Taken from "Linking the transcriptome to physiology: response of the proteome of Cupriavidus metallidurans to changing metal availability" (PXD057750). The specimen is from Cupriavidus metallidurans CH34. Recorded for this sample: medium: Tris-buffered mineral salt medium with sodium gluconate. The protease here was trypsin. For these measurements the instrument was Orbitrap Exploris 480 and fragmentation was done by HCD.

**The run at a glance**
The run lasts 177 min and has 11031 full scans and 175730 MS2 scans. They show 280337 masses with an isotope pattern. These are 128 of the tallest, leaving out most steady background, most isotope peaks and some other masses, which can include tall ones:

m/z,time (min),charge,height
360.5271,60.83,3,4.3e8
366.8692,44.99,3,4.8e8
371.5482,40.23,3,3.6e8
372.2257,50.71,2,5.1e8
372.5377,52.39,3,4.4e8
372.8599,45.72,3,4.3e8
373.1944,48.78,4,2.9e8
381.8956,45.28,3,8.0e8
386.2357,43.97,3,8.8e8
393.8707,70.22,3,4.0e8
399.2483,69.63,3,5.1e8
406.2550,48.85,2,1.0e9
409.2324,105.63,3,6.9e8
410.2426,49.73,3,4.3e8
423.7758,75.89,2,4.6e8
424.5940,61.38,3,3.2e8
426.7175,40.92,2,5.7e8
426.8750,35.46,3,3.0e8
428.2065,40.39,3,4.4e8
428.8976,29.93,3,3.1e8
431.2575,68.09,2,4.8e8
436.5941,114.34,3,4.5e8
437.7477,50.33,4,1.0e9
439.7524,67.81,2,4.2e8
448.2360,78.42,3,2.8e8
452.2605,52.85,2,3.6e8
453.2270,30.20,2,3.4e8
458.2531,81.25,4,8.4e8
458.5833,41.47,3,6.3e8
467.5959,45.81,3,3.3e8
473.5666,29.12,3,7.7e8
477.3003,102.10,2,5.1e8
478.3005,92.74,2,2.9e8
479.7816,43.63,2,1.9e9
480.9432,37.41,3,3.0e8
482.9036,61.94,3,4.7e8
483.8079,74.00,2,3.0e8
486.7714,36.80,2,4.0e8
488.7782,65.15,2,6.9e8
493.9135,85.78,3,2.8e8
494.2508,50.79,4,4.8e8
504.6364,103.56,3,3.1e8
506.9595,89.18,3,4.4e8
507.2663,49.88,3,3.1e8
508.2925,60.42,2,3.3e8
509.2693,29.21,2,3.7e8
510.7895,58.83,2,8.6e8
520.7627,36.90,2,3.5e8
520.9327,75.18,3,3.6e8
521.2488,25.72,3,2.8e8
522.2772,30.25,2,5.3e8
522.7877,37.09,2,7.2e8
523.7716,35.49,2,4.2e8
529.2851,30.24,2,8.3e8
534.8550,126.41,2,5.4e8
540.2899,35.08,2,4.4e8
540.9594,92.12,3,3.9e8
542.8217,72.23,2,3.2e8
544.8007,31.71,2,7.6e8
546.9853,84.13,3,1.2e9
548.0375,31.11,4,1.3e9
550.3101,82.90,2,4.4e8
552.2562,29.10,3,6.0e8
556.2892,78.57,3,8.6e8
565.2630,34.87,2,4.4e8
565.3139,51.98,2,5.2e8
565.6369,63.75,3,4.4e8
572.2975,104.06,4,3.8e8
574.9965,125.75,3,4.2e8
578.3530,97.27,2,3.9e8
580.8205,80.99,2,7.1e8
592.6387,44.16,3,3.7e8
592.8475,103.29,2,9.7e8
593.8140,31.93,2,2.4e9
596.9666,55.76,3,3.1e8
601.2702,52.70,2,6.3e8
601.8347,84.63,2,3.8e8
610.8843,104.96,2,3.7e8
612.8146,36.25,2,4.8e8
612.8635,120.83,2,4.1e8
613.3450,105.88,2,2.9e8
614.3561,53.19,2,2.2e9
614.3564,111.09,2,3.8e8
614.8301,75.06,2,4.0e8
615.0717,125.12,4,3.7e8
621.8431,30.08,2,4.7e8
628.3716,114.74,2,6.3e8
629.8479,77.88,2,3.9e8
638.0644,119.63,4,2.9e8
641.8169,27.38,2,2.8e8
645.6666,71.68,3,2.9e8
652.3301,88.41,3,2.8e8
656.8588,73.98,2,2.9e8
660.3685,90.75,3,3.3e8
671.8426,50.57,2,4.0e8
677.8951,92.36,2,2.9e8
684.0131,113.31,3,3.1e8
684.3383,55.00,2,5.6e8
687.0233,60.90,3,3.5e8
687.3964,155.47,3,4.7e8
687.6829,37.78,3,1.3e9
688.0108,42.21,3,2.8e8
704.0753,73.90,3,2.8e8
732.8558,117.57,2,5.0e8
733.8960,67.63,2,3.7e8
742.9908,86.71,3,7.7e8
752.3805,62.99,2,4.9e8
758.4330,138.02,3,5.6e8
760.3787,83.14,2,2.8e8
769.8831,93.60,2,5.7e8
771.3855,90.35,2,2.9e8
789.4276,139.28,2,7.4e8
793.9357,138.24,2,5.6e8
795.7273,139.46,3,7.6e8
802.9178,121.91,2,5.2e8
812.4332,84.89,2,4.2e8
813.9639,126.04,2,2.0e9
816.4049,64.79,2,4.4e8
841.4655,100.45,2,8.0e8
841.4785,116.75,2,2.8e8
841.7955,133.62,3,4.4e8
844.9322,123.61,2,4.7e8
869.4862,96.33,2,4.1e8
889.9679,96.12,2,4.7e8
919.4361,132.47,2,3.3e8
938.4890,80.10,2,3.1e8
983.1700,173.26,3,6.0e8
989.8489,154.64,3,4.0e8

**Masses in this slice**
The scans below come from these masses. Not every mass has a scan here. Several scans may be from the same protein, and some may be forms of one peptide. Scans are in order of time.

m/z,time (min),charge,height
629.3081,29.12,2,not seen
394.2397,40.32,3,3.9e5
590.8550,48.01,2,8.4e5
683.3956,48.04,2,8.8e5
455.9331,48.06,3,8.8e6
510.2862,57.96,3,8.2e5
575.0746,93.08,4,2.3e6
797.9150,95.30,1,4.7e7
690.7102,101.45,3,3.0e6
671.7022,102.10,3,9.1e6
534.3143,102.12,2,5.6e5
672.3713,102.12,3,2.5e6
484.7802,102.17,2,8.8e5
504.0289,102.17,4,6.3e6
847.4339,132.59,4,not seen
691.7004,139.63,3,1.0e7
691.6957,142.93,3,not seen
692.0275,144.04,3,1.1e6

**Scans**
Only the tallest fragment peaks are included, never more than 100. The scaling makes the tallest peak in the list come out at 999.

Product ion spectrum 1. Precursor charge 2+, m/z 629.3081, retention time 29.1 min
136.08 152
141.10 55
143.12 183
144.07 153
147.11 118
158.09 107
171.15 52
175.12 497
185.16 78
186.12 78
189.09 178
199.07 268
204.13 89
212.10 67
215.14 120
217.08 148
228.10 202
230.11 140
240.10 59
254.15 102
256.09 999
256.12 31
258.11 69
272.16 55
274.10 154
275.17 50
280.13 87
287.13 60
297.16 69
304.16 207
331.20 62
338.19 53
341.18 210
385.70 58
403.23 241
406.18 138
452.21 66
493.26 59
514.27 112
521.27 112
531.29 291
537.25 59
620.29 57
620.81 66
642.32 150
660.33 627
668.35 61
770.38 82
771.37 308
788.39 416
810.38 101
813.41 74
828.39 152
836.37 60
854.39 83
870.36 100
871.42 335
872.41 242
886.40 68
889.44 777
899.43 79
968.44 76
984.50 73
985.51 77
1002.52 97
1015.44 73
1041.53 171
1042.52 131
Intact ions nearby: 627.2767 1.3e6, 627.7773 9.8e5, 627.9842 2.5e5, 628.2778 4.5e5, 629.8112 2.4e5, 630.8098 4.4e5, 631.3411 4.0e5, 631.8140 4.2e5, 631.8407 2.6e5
Best candidate: DTGIT(-h2o)QEQVER (low)
Explained peaks:
175.12: y1
304.16: y2
403.23: y3
531.29: y4
660.33: y5
788.39: y6
871.42: y7
984.50: y8
1041.53: y9
521.27: y9++
217.08: b2
274.10: b3
158.09: y1-NH3
287.13: y2-NH3
514.27: y4-NH3
642.32: y5-H2O
770.38: y6-H2O
771.37: y6-NH3
854.39: y7-NH3
199.07: b2-H2O
256.09: b3-H2O
452.21: b5-H2O
189.09: a2
212.10: internal T(-h2o)Q
230.11: internal QE-CO
240.10: internal QE-H2O
254.15: internal GIT(-h2o)
258.11: internal QE
985.51: y8 13C

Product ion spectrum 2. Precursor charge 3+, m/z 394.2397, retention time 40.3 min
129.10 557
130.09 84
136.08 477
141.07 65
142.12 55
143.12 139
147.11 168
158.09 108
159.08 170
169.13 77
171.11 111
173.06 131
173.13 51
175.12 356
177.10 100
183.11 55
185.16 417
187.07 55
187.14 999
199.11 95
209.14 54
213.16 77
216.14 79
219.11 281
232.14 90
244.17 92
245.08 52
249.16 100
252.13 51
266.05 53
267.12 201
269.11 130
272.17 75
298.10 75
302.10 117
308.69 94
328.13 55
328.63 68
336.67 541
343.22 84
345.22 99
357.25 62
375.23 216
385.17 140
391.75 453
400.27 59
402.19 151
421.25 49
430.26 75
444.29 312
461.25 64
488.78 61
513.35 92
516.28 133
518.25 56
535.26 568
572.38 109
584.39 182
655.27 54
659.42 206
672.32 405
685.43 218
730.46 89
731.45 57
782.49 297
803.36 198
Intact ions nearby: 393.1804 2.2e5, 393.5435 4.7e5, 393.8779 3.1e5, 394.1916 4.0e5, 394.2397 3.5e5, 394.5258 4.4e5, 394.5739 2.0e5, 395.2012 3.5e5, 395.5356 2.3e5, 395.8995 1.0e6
Best candidate: LVGEPTALKPR (very high)
Explained peaks:
175.12: y1
272.17: y2
400.27: y3
513.35: y4
584.39: y5
685.43: y6
343.22: y6++
782.49: y7
391.75: y7++
213.16: b2
158.09: y1-NH3
185.16: a2
385.17: internal GEPT

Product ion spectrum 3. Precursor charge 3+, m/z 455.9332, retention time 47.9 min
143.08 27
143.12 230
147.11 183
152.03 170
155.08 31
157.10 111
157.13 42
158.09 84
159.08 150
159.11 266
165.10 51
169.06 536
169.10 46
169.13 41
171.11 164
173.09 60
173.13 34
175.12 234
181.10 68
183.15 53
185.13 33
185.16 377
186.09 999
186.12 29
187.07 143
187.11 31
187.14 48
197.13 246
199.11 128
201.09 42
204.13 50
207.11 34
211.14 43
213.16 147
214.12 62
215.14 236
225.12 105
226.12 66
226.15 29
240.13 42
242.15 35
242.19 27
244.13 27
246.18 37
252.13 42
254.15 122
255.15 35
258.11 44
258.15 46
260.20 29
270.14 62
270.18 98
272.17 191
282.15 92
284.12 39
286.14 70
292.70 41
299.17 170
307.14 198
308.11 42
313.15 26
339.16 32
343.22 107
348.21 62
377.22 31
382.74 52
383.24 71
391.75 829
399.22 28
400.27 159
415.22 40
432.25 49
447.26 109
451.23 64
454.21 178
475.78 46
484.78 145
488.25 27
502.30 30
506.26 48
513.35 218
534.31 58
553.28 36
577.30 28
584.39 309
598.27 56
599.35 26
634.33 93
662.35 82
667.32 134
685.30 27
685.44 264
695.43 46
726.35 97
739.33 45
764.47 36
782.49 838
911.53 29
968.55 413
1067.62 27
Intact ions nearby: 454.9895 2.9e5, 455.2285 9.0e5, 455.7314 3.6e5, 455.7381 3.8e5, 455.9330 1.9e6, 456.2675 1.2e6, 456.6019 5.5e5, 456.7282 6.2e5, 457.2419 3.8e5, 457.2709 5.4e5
Against scan 2, the neutral mass is about 185.08 Da heavier. The peaks in common include that scan's y2, y3, y4, y5, y6, y6++, y7 and y7++.
Best candidate: GQLVGEPTALKPR (very high)
Explained peaks:
175.12: y1
272.17: y2
400.27: y3
513.35: y4
584.39: y5
292.70: y5++
685.44: y6
343.22: y6++
782.49: y7
391.75: y7++
911.53: y8
968.55: y9
484.78: y9++
1067.62: y10
534.31: y10++
186.09: b2
299.17: b3
255.15: y2-NH3
383.24: y3-NH3
764.47: y7-H2O
382.74: y7-H2O++
447.26: y8-H2O++
475.78: y9-H2O++
169.06: b2-NH3
282.15: b3-NH3
158.09: a2
155.08: internal TA-H2O
157.10: internal VG
159.08: internal GE-CO
171.11: internal PT-CO
173.09: internal TA
181.10: internal PT-H2O
185.16: internal LV-CO
187.07: internal GE
199.11: internal PT
213.16: internal LV
226.15: internal KP
242.15: internal QL
242.19: internal LK
252.13: internal PTA-H2O
270.14: internal PTA
270.18: internal LVG
284.12: internal GEP
286.14: internal VGE
399.22: internal LVGE

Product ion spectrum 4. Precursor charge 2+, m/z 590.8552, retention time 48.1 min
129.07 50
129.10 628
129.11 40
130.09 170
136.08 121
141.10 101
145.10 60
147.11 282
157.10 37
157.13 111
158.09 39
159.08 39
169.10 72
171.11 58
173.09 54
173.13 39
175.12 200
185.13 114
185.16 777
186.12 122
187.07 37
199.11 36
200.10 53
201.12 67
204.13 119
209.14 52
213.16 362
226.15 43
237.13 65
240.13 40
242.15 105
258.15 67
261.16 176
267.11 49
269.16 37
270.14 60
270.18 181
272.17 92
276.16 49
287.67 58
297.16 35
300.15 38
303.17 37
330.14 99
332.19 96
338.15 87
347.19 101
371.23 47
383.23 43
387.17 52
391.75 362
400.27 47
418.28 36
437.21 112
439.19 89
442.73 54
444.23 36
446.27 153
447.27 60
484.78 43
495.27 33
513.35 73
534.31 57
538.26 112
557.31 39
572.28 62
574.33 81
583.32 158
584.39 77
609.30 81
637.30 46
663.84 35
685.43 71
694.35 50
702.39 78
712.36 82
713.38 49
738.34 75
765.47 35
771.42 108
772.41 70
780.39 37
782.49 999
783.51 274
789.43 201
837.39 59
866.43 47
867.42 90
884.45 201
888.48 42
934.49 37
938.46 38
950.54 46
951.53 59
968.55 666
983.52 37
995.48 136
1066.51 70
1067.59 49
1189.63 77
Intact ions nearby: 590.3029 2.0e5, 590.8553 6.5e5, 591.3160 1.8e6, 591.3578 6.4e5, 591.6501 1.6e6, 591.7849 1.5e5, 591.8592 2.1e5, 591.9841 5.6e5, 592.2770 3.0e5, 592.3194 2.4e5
The same neutral mass as scan 2, at another charge, but 8 min later. Shared peaks include that scan's y1, y2, y3, y4, y5, y6, y7 and y7++.
Best candidate: LVGEPTALKPR (very high)
Explained peaks:
175.12: y1
272.17: y2
400.27: y3
513.35: y4
584.39: y5
685.43: y6
782.49: y7
391.75: y7++
968.55: y9
484.78: y9++
534.31: y10++
213.16: b2
270.18: b3
158.09: y1-NH3
765.47: y7-NH3
447.27: y8-H2O++
950.54: y9-H2O
951.53: y9-NH3
446.27: b9-H2O++
185.16: a2
270.14: internal PTA
129.11: imm. R

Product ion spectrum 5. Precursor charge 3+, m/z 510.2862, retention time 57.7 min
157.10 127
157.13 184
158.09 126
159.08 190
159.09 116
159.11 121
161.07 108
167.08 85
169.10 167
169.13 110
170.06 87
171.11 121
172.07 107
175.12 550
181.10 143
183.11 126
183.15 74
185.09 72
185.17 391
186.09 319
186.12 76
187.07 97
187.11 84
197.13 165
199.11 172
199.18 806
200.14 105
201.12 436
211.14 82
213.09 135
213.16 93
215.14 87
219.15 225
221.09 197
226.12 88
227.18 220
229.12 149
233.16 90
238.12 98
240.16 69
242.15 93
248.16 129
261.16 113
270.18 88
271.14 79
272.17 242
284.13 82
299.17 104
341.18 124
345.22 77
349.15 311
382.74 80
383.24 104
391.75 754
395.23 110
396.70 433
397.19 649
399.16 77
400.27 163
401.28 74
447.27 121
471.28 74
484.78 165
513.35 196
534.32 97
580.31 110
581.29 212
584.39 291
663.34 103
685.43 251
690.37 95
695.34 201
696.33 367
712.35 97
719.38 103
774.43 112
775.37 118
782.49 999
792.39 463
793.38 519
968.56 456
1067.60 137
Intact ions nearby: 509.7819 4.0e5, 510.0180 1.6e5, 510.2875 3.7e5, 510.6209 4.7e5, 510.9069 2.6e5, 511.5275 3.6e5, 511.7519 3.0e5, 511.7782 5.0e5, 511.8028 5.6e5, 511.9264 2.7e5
Against scan 3, this peptide measures about 163.06 Da heavier. Recurring here: that scan's y4, y5, y6, y7, y7++, y9, y9++ and y10++. Moved by the same mass: that scan's b2 to 349.15 (b3 here).
Best candidate: YGQLVGEPTALKPR (very high)
Explained peaks:
175.12: y1
272.17: y2
400.27: y3
513.35: y4
584.39: y5
685.43: y6
782.49: y7
391.75: y7++
968.56: y9
484.78: y9++
534.32: y10++
221.09: b2
349.15: b3
158.09: y1-NH3
383.24: y3-NH3
382.74: y7-H2O++
447.27: y8-H2O++
270.18: internal LVG
284.13: internal GEP
299.17: internal GQL

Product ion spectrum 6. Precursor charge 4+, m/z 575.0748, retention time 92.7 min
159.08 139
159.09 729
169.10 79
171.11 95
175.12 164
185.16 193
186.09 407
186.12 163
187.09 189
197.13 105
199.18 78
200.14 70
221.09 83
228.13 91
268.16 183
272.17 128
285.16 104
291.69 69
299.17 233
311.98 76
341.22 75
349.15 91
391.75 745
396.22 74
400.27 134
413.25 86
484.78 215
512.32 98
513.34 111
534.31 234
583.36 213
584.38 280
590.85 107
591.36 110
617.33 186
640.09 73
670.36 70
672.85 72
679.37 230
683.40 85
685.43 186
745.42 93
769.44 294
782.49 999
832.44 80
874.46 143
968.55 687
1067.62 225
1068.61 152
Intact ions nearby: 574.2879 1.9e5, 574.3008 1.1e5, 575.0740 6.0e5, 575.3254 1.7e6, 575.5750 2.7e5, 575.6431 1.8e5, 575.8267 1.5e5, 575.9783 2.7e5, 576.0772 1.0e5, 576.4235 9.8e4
Best candidate: VK(cam)AGVAWYGQLVGEPTALKPR (low) or (cam)-VKAGVAWYGQLVGEPTALKPR (very low)
Too few site-determining ions to place the modification firmly.
Explained peaks (first sequence):
175.12: y1
272.17: y2
400.27: y3
513.34: y4
584.38: y5
685.43: y6
782.49: y7
391.75: y7++
968.55: y9
484.78: y9++
1067.62: y10
534.31: y10++
590.85: y11++
683.40: y13++
413.25: b4
512.32: b5
583.36: b6
769.44: b7
268.16: b2-NH3
396.22: b4-NH3
171.11: internal VA
186.09: internal GQ
221.09: internal YG
228.13: internal AGV
299.17: internal GQL
349.15: internal YGQ
159.09: imm. W
591.36: y11++ 13C

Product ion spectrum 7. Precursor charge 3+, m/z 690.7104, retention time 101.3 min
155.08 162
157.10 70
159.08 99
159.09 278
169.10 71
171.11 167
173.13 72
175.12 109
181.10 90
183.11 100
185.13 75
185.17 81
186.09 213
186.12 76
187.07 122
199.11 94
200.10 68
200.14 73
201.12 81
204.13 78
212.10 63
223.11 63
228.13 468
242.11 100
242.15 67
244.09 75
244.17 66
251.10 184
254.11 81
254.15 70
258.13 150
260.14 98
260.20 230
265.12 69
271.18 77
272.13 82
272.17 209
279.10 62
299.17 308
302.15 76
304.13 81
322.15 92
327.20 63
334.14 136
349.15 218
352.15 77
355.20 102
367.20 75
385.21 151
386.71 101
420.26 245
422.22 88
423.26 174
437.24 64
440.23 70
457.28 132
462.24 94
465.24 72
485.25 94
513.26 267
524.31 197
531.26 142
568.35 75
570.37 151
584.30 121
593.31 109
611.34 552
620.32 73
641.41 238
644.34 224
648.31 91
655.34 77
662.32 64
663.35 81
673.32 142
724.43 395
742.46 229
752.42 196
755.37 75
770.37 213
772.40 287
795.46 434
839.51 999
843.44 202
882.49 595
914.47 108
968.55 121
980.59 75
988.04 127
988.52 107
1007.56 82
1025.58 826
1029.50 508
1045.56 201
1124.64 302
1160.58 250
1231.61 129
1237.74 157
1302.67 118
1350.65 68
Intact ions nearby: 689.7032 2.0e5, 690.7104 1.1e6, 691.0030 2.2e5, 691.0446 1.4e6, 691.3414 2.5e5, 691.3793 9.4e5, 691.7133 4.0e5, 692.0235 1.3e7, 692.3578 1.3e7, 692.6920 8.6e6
Best candidate: AGVAWYGQLVGEPTALK(cam)PR (moderate)
Explained peaks:
175.12: y1
272.17: y2
570.37: y4
641.41: y5
742.46: y6
839.51: y7
420.26: y7++
968.55: y8
1025.58: y9
1124.64: y10
1237.74: y11
228.13: b3
299.17: b4
485.25: b5
648.31: b6
1231.61: b12
1007.56: y9-H2O
200.14: a3
271.18: a4
620.32: a6
349.15: internal YGQ
462.24: internal YGQL
568.35: internal PTALK(cam)
159.09: imm. W

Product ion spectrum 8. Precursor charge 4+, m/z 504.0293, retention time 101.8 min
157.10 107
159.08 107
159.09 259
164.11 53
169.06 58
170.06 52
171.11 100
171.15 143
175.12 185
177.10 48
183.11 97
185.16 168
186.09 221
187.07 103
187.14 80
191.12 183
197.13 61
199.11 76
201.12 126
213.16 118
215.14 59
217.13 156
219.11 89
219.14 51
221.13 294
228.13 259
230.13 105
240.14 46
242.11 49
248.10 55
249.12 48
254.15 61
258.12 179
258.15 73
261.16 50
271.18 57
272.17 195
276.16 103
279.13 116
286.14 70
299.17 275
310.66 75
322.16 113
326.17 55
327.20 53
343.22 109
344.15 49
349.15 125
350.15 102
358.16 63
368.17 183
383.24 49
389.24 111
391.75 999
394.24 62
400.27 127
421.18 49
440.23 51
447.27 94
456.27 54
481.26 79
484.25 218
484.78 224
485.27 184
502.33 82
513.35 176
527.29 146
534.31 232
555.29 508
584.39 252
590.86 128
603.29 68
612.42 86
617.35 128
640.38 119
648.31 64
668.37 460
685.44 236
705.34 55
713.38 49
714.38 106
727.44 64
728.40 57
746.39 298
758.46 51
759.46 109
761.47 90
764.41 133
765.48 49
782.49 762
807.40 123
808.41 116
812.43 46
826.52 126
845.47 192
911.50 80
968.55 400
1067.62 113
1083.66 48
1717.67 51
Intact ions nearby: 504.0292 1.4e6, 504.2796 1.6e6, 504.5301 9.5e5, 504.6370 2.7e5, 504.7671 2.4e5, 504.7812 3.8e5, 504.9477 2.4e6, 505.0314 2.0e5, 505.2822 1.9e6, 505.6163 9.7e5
Against scan 5, this peptide measures about 484.25 Da heavier. The peaks in common include that scan's y4, y5, y6, y7, y7++, y9, y9++ and y10++. Moved by the same mass: that scan's b2 to 705.34 (b7 here).
Best candidate: AGVAWYGQLVGEPTALKPR (very high)
Explained peaks:
175.12: y1
272.17: y2
400.27: y3
513.35: y4
584.39: y5
685.44: y6
343.22: y6++
782.49: y7
391.75: y7++
456.27: y8++
968.55: y9
484.78: y9++
1067.62: y10
534.31: y10++
590.86: y11++
394.24: y11+++
228.13: b3
299.17: b4
648.31: b6
705.34: b7
383.24: y3-NH3
447.27: y8-H2O++
271.18: a4
286.14: internal VGE
349.15: internal YGQ
159.09: imm. W
Probable second peptide in the scan: RTPEALVEDILEK/3 at m/z 504.95, with y2 276.16, y3 389.24, b4 484.25, y4 502.33, b5 555.29, y5 617.35, b6 668.37, y6 746.39

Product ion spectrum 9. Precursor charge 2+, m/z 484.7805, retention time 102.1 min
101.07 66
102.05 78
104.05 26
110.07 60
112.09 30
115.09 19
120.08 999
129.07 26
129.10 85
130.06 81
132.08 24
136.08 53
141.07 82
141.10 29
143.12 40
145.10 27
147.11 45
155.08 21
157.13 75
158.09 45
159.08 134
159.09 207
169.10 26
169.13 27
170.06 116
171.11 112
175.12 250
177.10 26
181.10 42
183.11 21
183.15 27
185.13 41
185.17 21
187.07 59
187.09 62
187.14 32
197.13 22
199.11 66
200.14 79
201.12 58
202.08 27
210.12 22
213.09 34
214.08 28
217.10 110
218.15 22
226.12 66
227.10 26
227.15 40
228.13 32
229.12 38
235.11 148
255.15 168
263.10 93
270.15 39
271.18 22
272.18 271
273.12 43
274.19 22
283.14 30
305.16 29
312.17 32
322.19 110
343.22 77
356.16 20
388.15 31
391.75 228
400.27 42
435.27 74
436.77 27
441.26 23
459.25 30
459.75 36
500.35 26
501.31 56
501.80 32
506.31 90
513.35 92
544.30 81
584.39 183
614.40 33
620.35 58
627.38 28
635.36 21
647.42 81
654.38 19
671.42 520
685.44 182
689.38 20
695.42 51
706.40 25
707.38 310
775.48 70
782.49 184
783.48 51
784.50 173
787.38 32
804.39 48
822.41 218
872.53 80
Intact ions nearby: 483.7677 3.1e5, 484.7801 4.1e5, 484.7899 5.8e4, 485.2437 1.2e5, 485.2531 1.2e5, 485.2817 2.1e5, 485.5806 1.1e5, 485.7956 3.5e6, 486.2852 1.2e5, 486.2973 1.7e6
Against scan 4, the neutral mass is about 212.15 Da lighter. The peaks in common include scan 4's y1, y2, y3, y4, y5, y6, y7 and y7++.
Best candidate: GEPTALKPR (very high)
Explained peaks:
175.12: y1
272.18: y2
400.27: y3
513.35: y4
584.39: y5
685.44: y6
343.22: y6++
782.49: y7
391.75: y7++
187.07: b2
158.09: y1-NH3
255.15: y2-NH3
159.08: a2
270.15: internal PTA
102.05: imm. E
112.09: imm. R-NH3

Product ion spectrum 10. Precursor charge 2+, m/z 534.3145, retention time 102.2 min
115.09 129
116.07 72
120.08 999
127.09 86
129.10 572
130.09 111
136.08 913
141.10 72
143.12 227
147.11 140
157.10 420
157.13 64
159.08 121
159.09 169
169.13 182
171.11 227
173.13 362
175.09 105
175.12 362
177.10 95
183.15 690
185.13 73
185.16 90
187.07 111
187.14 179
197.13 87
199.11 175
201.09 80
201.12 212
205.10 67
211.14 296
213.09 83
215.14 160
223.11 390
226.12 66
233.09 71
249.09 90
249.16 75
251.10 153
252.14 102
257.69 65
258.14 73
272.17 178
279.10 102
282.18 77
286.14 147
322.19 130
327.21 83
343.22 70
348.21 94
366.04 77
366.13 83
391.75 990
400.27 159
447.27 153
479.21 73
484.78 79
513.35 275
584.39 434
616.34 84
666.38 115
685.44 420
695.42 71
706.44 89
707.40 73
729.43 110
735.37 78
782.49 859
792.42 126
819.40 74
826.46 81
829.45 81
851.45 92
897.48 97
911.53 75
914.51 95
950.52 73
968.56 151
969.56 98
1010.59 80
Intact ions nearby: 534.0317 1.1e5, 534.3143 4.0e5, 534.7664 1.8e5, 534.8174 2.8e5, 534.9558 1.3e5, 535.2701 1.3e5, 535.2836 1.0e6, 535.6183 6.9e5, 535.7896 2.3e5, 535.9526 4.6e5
Against scan 9, this peptide measures about 99.07 Da heavier. Shared peaks include that scan's y2, y3, y4, y5, y6, y6++, y7 and y7++. Moved by the same mass: that scan's b2 to 286.14 (b3 here).
Best candidate: VGEPTALKPR (very high)
Explained peaks:
175.12: y1
272.17: y2
400.27: y3
513.35: y4
584.39: y5
685.44: y6
343.22: y6++
782.49: y7
391.75: y7++
911.53: y8
968.56: y9
484.78: y9++
157.10: b2
286.14: b3
447.27: b9++
129.10: a2
258.14: a3

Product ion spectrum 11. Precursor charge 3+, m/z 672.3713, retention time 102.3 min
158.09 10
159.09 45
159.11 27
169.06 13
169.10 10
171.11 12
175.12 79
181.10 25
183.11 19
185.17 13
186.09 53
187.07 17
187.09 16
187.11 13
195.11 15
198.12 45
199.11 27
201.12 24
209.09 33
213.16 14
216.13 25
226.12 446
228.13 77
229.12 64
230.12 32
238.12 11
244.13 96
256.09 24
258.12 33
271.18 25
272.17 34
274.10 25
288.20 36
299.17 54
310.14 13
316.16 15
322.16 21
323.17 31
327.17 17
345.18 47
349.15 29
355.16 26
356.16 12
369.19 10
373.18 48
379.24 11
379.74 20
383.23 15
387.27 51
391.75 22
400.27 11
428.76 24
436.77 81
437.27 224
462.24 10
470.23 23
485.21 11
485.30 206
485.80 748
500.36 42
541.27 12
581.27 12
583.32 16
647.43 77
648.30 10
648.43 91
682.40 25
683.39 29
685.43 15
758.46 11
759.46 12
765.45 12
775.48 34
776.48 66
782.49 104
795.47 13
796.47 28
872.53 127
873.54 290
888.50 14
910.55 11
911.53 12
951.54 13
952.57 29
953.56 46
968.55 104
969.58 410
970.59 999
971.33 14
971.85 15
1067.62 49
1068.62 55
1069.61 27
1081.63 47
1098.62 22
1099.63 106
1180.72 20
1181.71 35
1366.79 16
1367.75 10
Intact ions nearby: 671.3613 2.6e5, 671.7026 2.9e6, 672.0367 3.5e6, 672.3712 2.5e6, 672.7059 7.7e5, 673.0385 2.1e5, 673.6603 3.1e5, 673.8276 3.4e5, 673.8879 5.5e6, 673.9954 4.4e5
Best candidate: AGVAWYGQLVGEPTALKPR selected as M+2 (high)
Explained peaks:
175.12: y1
272.17: y2
400.27: y3
685.43: y6
782.49: y7
391.75: y7++
911.53: y8
968.55: y9
1067.62: y10
683.39: y13++
228.13: b3
299.17: b4
158.09: y1-NH3
383.23: y7-NH3++
271.18: a4
159.09: imm. W
1068.62: y10 13C

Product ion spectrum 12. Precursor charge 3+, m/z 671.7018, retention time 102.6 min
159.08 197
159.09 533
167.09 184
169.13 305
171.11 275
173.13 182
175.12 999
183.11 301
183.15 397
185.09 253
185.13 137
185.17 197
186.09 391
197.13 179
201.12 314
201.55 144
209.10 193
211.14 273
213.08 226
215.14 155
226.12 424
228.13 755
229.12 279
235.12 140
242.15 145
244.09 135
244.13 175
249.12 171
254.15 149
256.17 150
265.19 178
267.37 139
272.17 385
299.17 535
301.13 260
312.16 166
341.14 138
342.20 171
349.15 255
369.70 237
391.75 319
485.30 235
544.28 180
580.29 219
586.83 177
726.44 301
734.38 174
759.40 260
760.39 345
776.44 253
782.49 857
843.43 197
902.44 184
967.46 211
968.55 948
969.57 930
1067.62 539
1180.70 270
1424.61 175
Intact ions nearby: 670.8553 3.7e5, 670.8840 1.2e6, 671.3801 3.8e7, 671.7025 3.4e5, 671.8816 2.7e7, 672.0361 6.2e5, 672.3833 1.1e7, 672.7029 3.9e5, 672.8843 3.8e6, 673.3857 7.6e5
The same neutral mass as scan 8, at another charge. The peaks in common include scan 8's b3, b4, y1, y2, y7, y7++, y9 and y10.
Best candidate: AGVAWYGQLVGEPTALKPR (high)
Explained peaks:
175.12: y1
272.17: y2
782.49: y7
391.75: y7++
968.55: y9
1067.62: y10
1180.70: y11
228.13: b3
299.17: b4
349.15: internal YGQ
159.09: imm. W

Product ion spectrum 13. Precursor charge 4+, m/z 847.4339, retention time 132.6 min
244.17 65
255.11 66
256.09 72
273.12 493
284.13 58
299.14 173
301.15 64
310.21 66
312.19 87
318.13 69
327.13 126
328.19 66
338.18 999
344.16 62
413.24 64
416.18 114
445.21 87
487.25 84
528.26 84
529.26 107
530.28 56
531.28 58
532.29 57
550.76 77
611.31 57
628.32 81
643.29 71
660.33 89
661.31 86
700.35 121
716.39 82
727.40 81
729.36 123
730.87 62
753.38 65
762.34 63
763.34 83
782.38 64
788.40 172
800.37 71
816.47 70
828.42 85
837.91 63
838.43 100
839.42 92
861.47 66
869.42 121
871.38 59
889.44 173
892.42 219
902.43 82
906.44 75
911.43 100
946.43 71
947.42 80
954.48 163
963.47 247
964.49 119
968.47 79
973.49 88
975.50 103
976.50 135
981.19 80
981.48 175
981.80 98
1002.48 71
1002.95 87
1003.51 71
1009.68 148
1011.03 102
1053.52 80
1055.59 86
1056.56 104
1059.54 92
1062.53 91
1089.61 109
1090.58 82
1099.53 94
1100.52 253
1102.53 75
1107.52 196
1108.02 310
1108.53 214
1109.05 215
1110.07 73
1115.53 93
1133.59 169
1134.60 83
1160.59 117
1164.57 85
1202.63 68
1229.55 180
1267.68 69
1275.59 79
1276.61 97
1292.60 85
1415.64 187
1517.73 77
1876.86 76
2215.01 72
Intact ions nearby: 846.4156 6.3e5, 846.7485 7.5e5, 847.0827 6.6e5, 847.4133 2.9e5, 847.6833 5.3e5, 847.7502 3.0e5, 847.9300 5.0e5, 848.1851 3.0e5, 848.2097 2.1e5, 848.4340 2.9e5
Best candidate: NSVDIVNELDAPVLGLYGGK(cam)DTGITQEQVER (moderate)
Explained peaks:
660.33: y5
788.40: y6
889.44: y7
1059.54: y9
530.28: y9++
1160.59: y10
730.87: y12++
1517.73: y13
869.42: y15++
954.48: y17++
1011.03: y18++
1062.53: y29+++
301.15: b3
416.18: b4
529.26: b5
628.32: b6
1099.53: b10
1056.56: b20++
1164.57: b22++
284.13: b3-NH3
611.31: b6-NH3

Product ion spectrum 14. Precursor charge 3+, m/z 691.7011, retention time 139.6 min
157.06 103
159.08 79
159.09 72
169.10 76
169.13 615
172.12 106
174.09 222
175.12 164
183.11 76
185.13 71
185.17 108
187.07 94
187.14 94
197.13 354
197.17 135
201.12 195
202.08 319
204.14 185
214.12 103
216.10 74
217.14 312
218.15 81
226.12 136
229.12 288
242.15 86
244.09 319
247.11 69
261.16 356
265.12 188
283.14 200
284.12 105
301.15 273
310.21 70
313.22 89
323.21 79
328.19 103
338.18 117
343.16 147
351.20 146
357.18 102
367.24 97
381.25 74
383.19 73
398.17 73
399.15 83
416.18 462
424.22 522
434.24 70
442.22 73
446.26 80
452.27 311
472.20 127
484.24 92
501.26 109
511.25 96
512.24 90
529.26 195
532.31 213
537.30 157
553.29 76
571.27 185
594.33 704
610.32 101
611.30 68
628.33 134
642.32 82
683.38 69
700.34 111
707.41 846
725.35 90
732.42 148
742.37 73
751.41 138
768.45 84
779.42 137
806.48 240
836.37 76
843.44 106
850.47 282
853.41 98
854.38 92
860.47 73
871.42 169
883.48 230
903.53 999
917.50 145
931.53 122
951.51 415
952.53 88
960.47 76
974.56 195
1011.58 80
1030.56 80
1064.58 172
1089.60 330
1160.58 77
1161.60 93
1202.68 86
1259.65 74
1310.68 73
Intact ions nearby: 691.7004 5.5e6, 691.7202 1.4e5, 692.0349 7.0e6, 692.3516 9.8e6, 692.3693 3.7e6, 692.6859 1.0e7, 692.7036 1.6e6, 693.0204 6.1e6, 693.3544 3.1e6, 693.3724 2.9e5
Best candidate: NSVDIVNELDAPVLGLYGGK (very high)
Explained peaks:
204.14: y2
261.16: y3
424.22: y4
537.30: y5
594.33: y6
707.41: y7
806.48: y8
903.53: y9
452.27: y9++
974.56: y10
1089.60: y11
1202.68: y12
202.08: b2
301.15: b3
416.18: b4
529.26: b5
628.33: b6
742.37: b7
871.42: b8
283.14: b3-H2O
284.12: b3-NH3
398.17: b4-H2O
399.15: b4-NH3
511.25: b5-H2O
512.24: b5-NH3
610.32: b6-H2O
611.30: b6-NH3
725.35: b7-NH3
853.41: b8-H2O
854.38: b8-NH3
174.09: a2
159.08: internal DA-CO
169.10: internal AP
169.13: internal PV-CO
187.07: internal DA
197.13: internal PV
201.12: internal DI-CO
214.12: internal VN
216.10: internal NE-CO
229.12: internal DI
244.09: internal NE
310.21: internal PVL
328.19: internal VDI
343.16: internal VNE
357.18: internal NEL
367.24: internal PVLG
381.25: internal APVL
383.19: internal DAPV
472.20: internal NELD
Probable second peptide in the scan: KIAGLGEVDKITASVFDALK/3 at m/z 692.40, with b3 313.22, y4 446.26, y8 850.47, b9 883.48, y9 951.51, b10 1011.58

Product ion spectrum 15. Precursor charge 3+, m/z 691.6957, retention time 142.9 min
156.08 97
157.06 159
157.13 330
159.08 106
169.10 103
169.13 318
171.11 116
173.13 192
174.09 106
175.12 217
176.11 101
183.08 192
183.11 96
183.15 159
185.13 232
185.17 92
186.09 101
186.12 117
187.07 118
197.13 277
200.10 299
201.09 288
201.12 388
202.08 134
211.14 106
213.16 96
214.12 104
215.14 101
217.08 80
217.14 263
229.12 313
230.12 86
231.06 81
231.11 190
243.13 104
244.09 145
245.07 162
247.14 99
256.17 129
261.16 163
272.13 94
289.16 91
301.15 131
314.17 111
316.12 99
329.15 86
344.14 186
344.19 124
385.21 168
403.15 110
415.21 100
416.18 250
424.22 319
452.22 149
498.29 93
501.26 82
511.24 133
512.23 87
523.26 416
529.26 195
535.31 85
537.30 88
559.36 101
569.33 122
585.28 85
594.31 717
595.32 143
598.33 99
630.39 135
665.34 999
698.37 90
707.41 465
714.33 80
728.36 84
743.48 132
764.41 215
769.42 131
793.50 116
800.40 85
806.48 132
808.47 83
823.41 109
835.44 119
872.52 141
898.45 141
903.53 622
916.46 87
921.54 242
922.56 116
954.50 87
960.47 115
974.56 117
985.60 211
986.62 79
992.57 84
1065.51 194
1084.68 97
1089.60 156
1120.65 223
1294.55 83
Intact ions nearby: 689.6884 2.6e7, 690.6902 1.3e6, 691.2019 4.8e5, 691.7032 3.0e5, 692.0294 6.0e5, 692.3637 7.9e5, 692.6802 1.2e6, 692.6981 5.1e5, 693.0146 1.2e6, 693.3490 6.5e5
Same precursor as scan 14, but 3 min later. Recurring here: scan 14's y3, y4, y5, y7, y8, y9, y10 and y11.
Best candidate: NSVDIVNELDAPVLGLYGGK (high)
Explained peaks:
261.16: y3
424.22: y4
537.30: y5
707.41: y7
806.48: y8
903.53: y9
974.56: y10
1089.60: y11
202.08: b2
301.15: b3
416.18: b4
529.26: b5
186.12: y2-H2O
764.41: y15-NH3++
512.23: b5-NH3
174.09: a2

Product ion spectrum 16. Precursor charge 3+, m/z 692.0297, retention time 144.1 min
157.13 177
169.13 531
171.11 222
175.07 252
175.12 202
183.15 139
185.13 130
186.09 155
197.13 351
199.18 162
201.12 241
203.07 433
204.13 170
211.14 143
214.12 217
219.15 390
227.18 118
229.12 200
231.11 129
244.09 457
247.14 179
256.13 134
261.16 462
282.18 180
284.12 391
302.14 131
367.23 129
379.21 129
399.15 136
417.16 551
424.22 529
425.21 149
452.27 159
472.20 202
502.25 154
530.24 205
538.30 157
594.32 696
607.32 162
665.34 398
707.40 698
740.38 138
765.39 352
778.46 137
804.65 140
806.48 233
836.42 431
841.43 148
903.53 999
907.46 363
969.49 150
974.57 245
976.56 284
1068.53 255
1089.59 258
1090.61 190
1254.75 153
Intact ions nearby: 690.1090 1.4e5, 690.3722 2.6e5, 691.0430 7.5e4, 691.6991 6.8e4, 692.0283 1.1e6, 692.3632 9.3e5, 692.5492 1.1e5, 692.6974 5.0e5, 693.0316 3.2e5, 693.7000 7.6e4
Against scan 14, this peptide measures about 0.99 Da heavier. Recurring here: that scan's y4, y6, y7, y8, y9, y9++, y10 and y11. Shifted by that mass: that scan's b2 to 203.07, b3 to 302.14, b4 to 417.16, b5 to 530.24.
Best candidate: N(deam)SVDIVNELDAPVLGLYGGK (very high)
Explained peaks:
204.13: y2
261.16: y3
424.22: y4
594.32: y6
707.40: y7
806.48: y8
903.53: y9
452.27: y9++
974.57: y10
1089.59: y11
203.07: b2
302.14: b3
417.16: b4
530.24: b5
284.12: b3-H2O
399.15: b4-H2O
175.07: a2
502.25: a5
169.13: internal PV-CO
171.11: internal LG
197.13: internal PV
201.12: internal DI-CO
214.12: internal VN
229.12: internal DI
244.09: internal NE
367.23: internal PVLG
472.20: internal NELD

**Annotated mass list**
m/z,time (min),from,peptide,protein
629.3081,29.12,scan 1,DTGIT(-h2o)QEQVER (uncertain),"Carboxymethylenebutenolidase (Dienelactone hydrolase) (Q1LK27), if the peptide is right"
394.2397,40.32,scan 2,LVGEPTALKPR,Carboxymethylenebutenolidase (Dienelactone hydrolase) (Q1LK27)
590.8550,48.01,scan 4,LVGEPTALKPR,Carboxymethylenebutenolidase (Dienelactone hydrolase) (Q1LK27)
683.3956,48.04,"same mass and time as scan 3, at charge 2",GQLVGEPTALKPR,Carboxymethylenebutenolidase (Dienelactone hydrolase) (Q1LK27)
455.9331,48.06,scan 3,GQLVGEPTALKPR,Carboxymethylenebutenolidase (Dienelactone hydrolase) (Q1LK27)
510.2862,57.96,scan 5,YGQLVGEPTALKPR,Carboxymethylenebutenolidase (Dienelactone hydrolase) (Q1LK27)
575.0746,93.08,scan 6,VK(cam)AGVAWYGQLVGEPTALKPR (only a guess),"Carboxymethylenebutenolidase (Dienelactone hydrolase) (Q1LK27), if the peptide is right"
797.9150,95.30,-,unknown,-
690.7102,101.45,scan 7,AGVAWYGQLVGEPTALK(cam)PR (uncertain),"Carboxymethylenebutenolidase (Dienelactone hydrolase) (Q1LK27), if the peptide is right"
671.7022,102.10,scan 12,AGVAWYGQLVGEPTALKPR,Carboxymethylenebutenolidase (Dienelactone hydrolase) (Q1LK27)
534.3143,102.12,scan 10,VGEPTALKPR,Carboxymethylenebutenolidase (Dienelactone hydrolase) (Q1LK27)
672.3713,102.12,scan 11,AGVAWYGQLVGEPTALKPR selected as M+2,Carboxymethylenebutenolidase (Dienelactone hydrolase) (Q1LK27)
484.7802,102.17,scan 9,GEPTALKPR,Carboxymethylenebutenolidase (Dienelactone hydrolase) (Q1LK27)
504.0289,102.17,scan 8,AGVAWYGQLVGEPTALKPR,Carboxymethylenebutenolidase (Dienelactone hydrolase) (Q1LK27)
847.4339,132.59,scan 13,NSVDIVNELDAPVLGLYGGK(cam)DTGITQEQVER (uncertain),"Carboxymethylenebutenolidase (Dienelactone hydrolase) (Q1LK27), if the peptide is right"
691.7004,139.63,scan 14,NSVDIVNELDAPVLGLYGGK,Carboxymethylenebutenolidase (Dienelactone hydrolase) (Q1LK27)
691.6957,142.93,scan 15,NSVDIVNELDAPVLGLYGGK,Carboxymethylenebutenolidase (Dienelactone hydrolase) (Q1LK27)
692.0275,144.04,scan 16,N(deam)SVDIVNELDAPVLGLYGGK,Carboxymethylenebutenolidase (Dienelactone hydrolase) (Q1LK27)

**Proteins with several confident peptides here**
- Scans 2, 3, 4, 5, 8, 9, 10, 11, 12, 14, 15 and 16: 7 peptides of Carboxymethylenebutenolidase (Dienelactone hydrolase) (Rmet_2622, Q1LK27). These scans cover residues 184-222 of its 291 residues. Scans 1, 6, 7 and 13 may belong here too.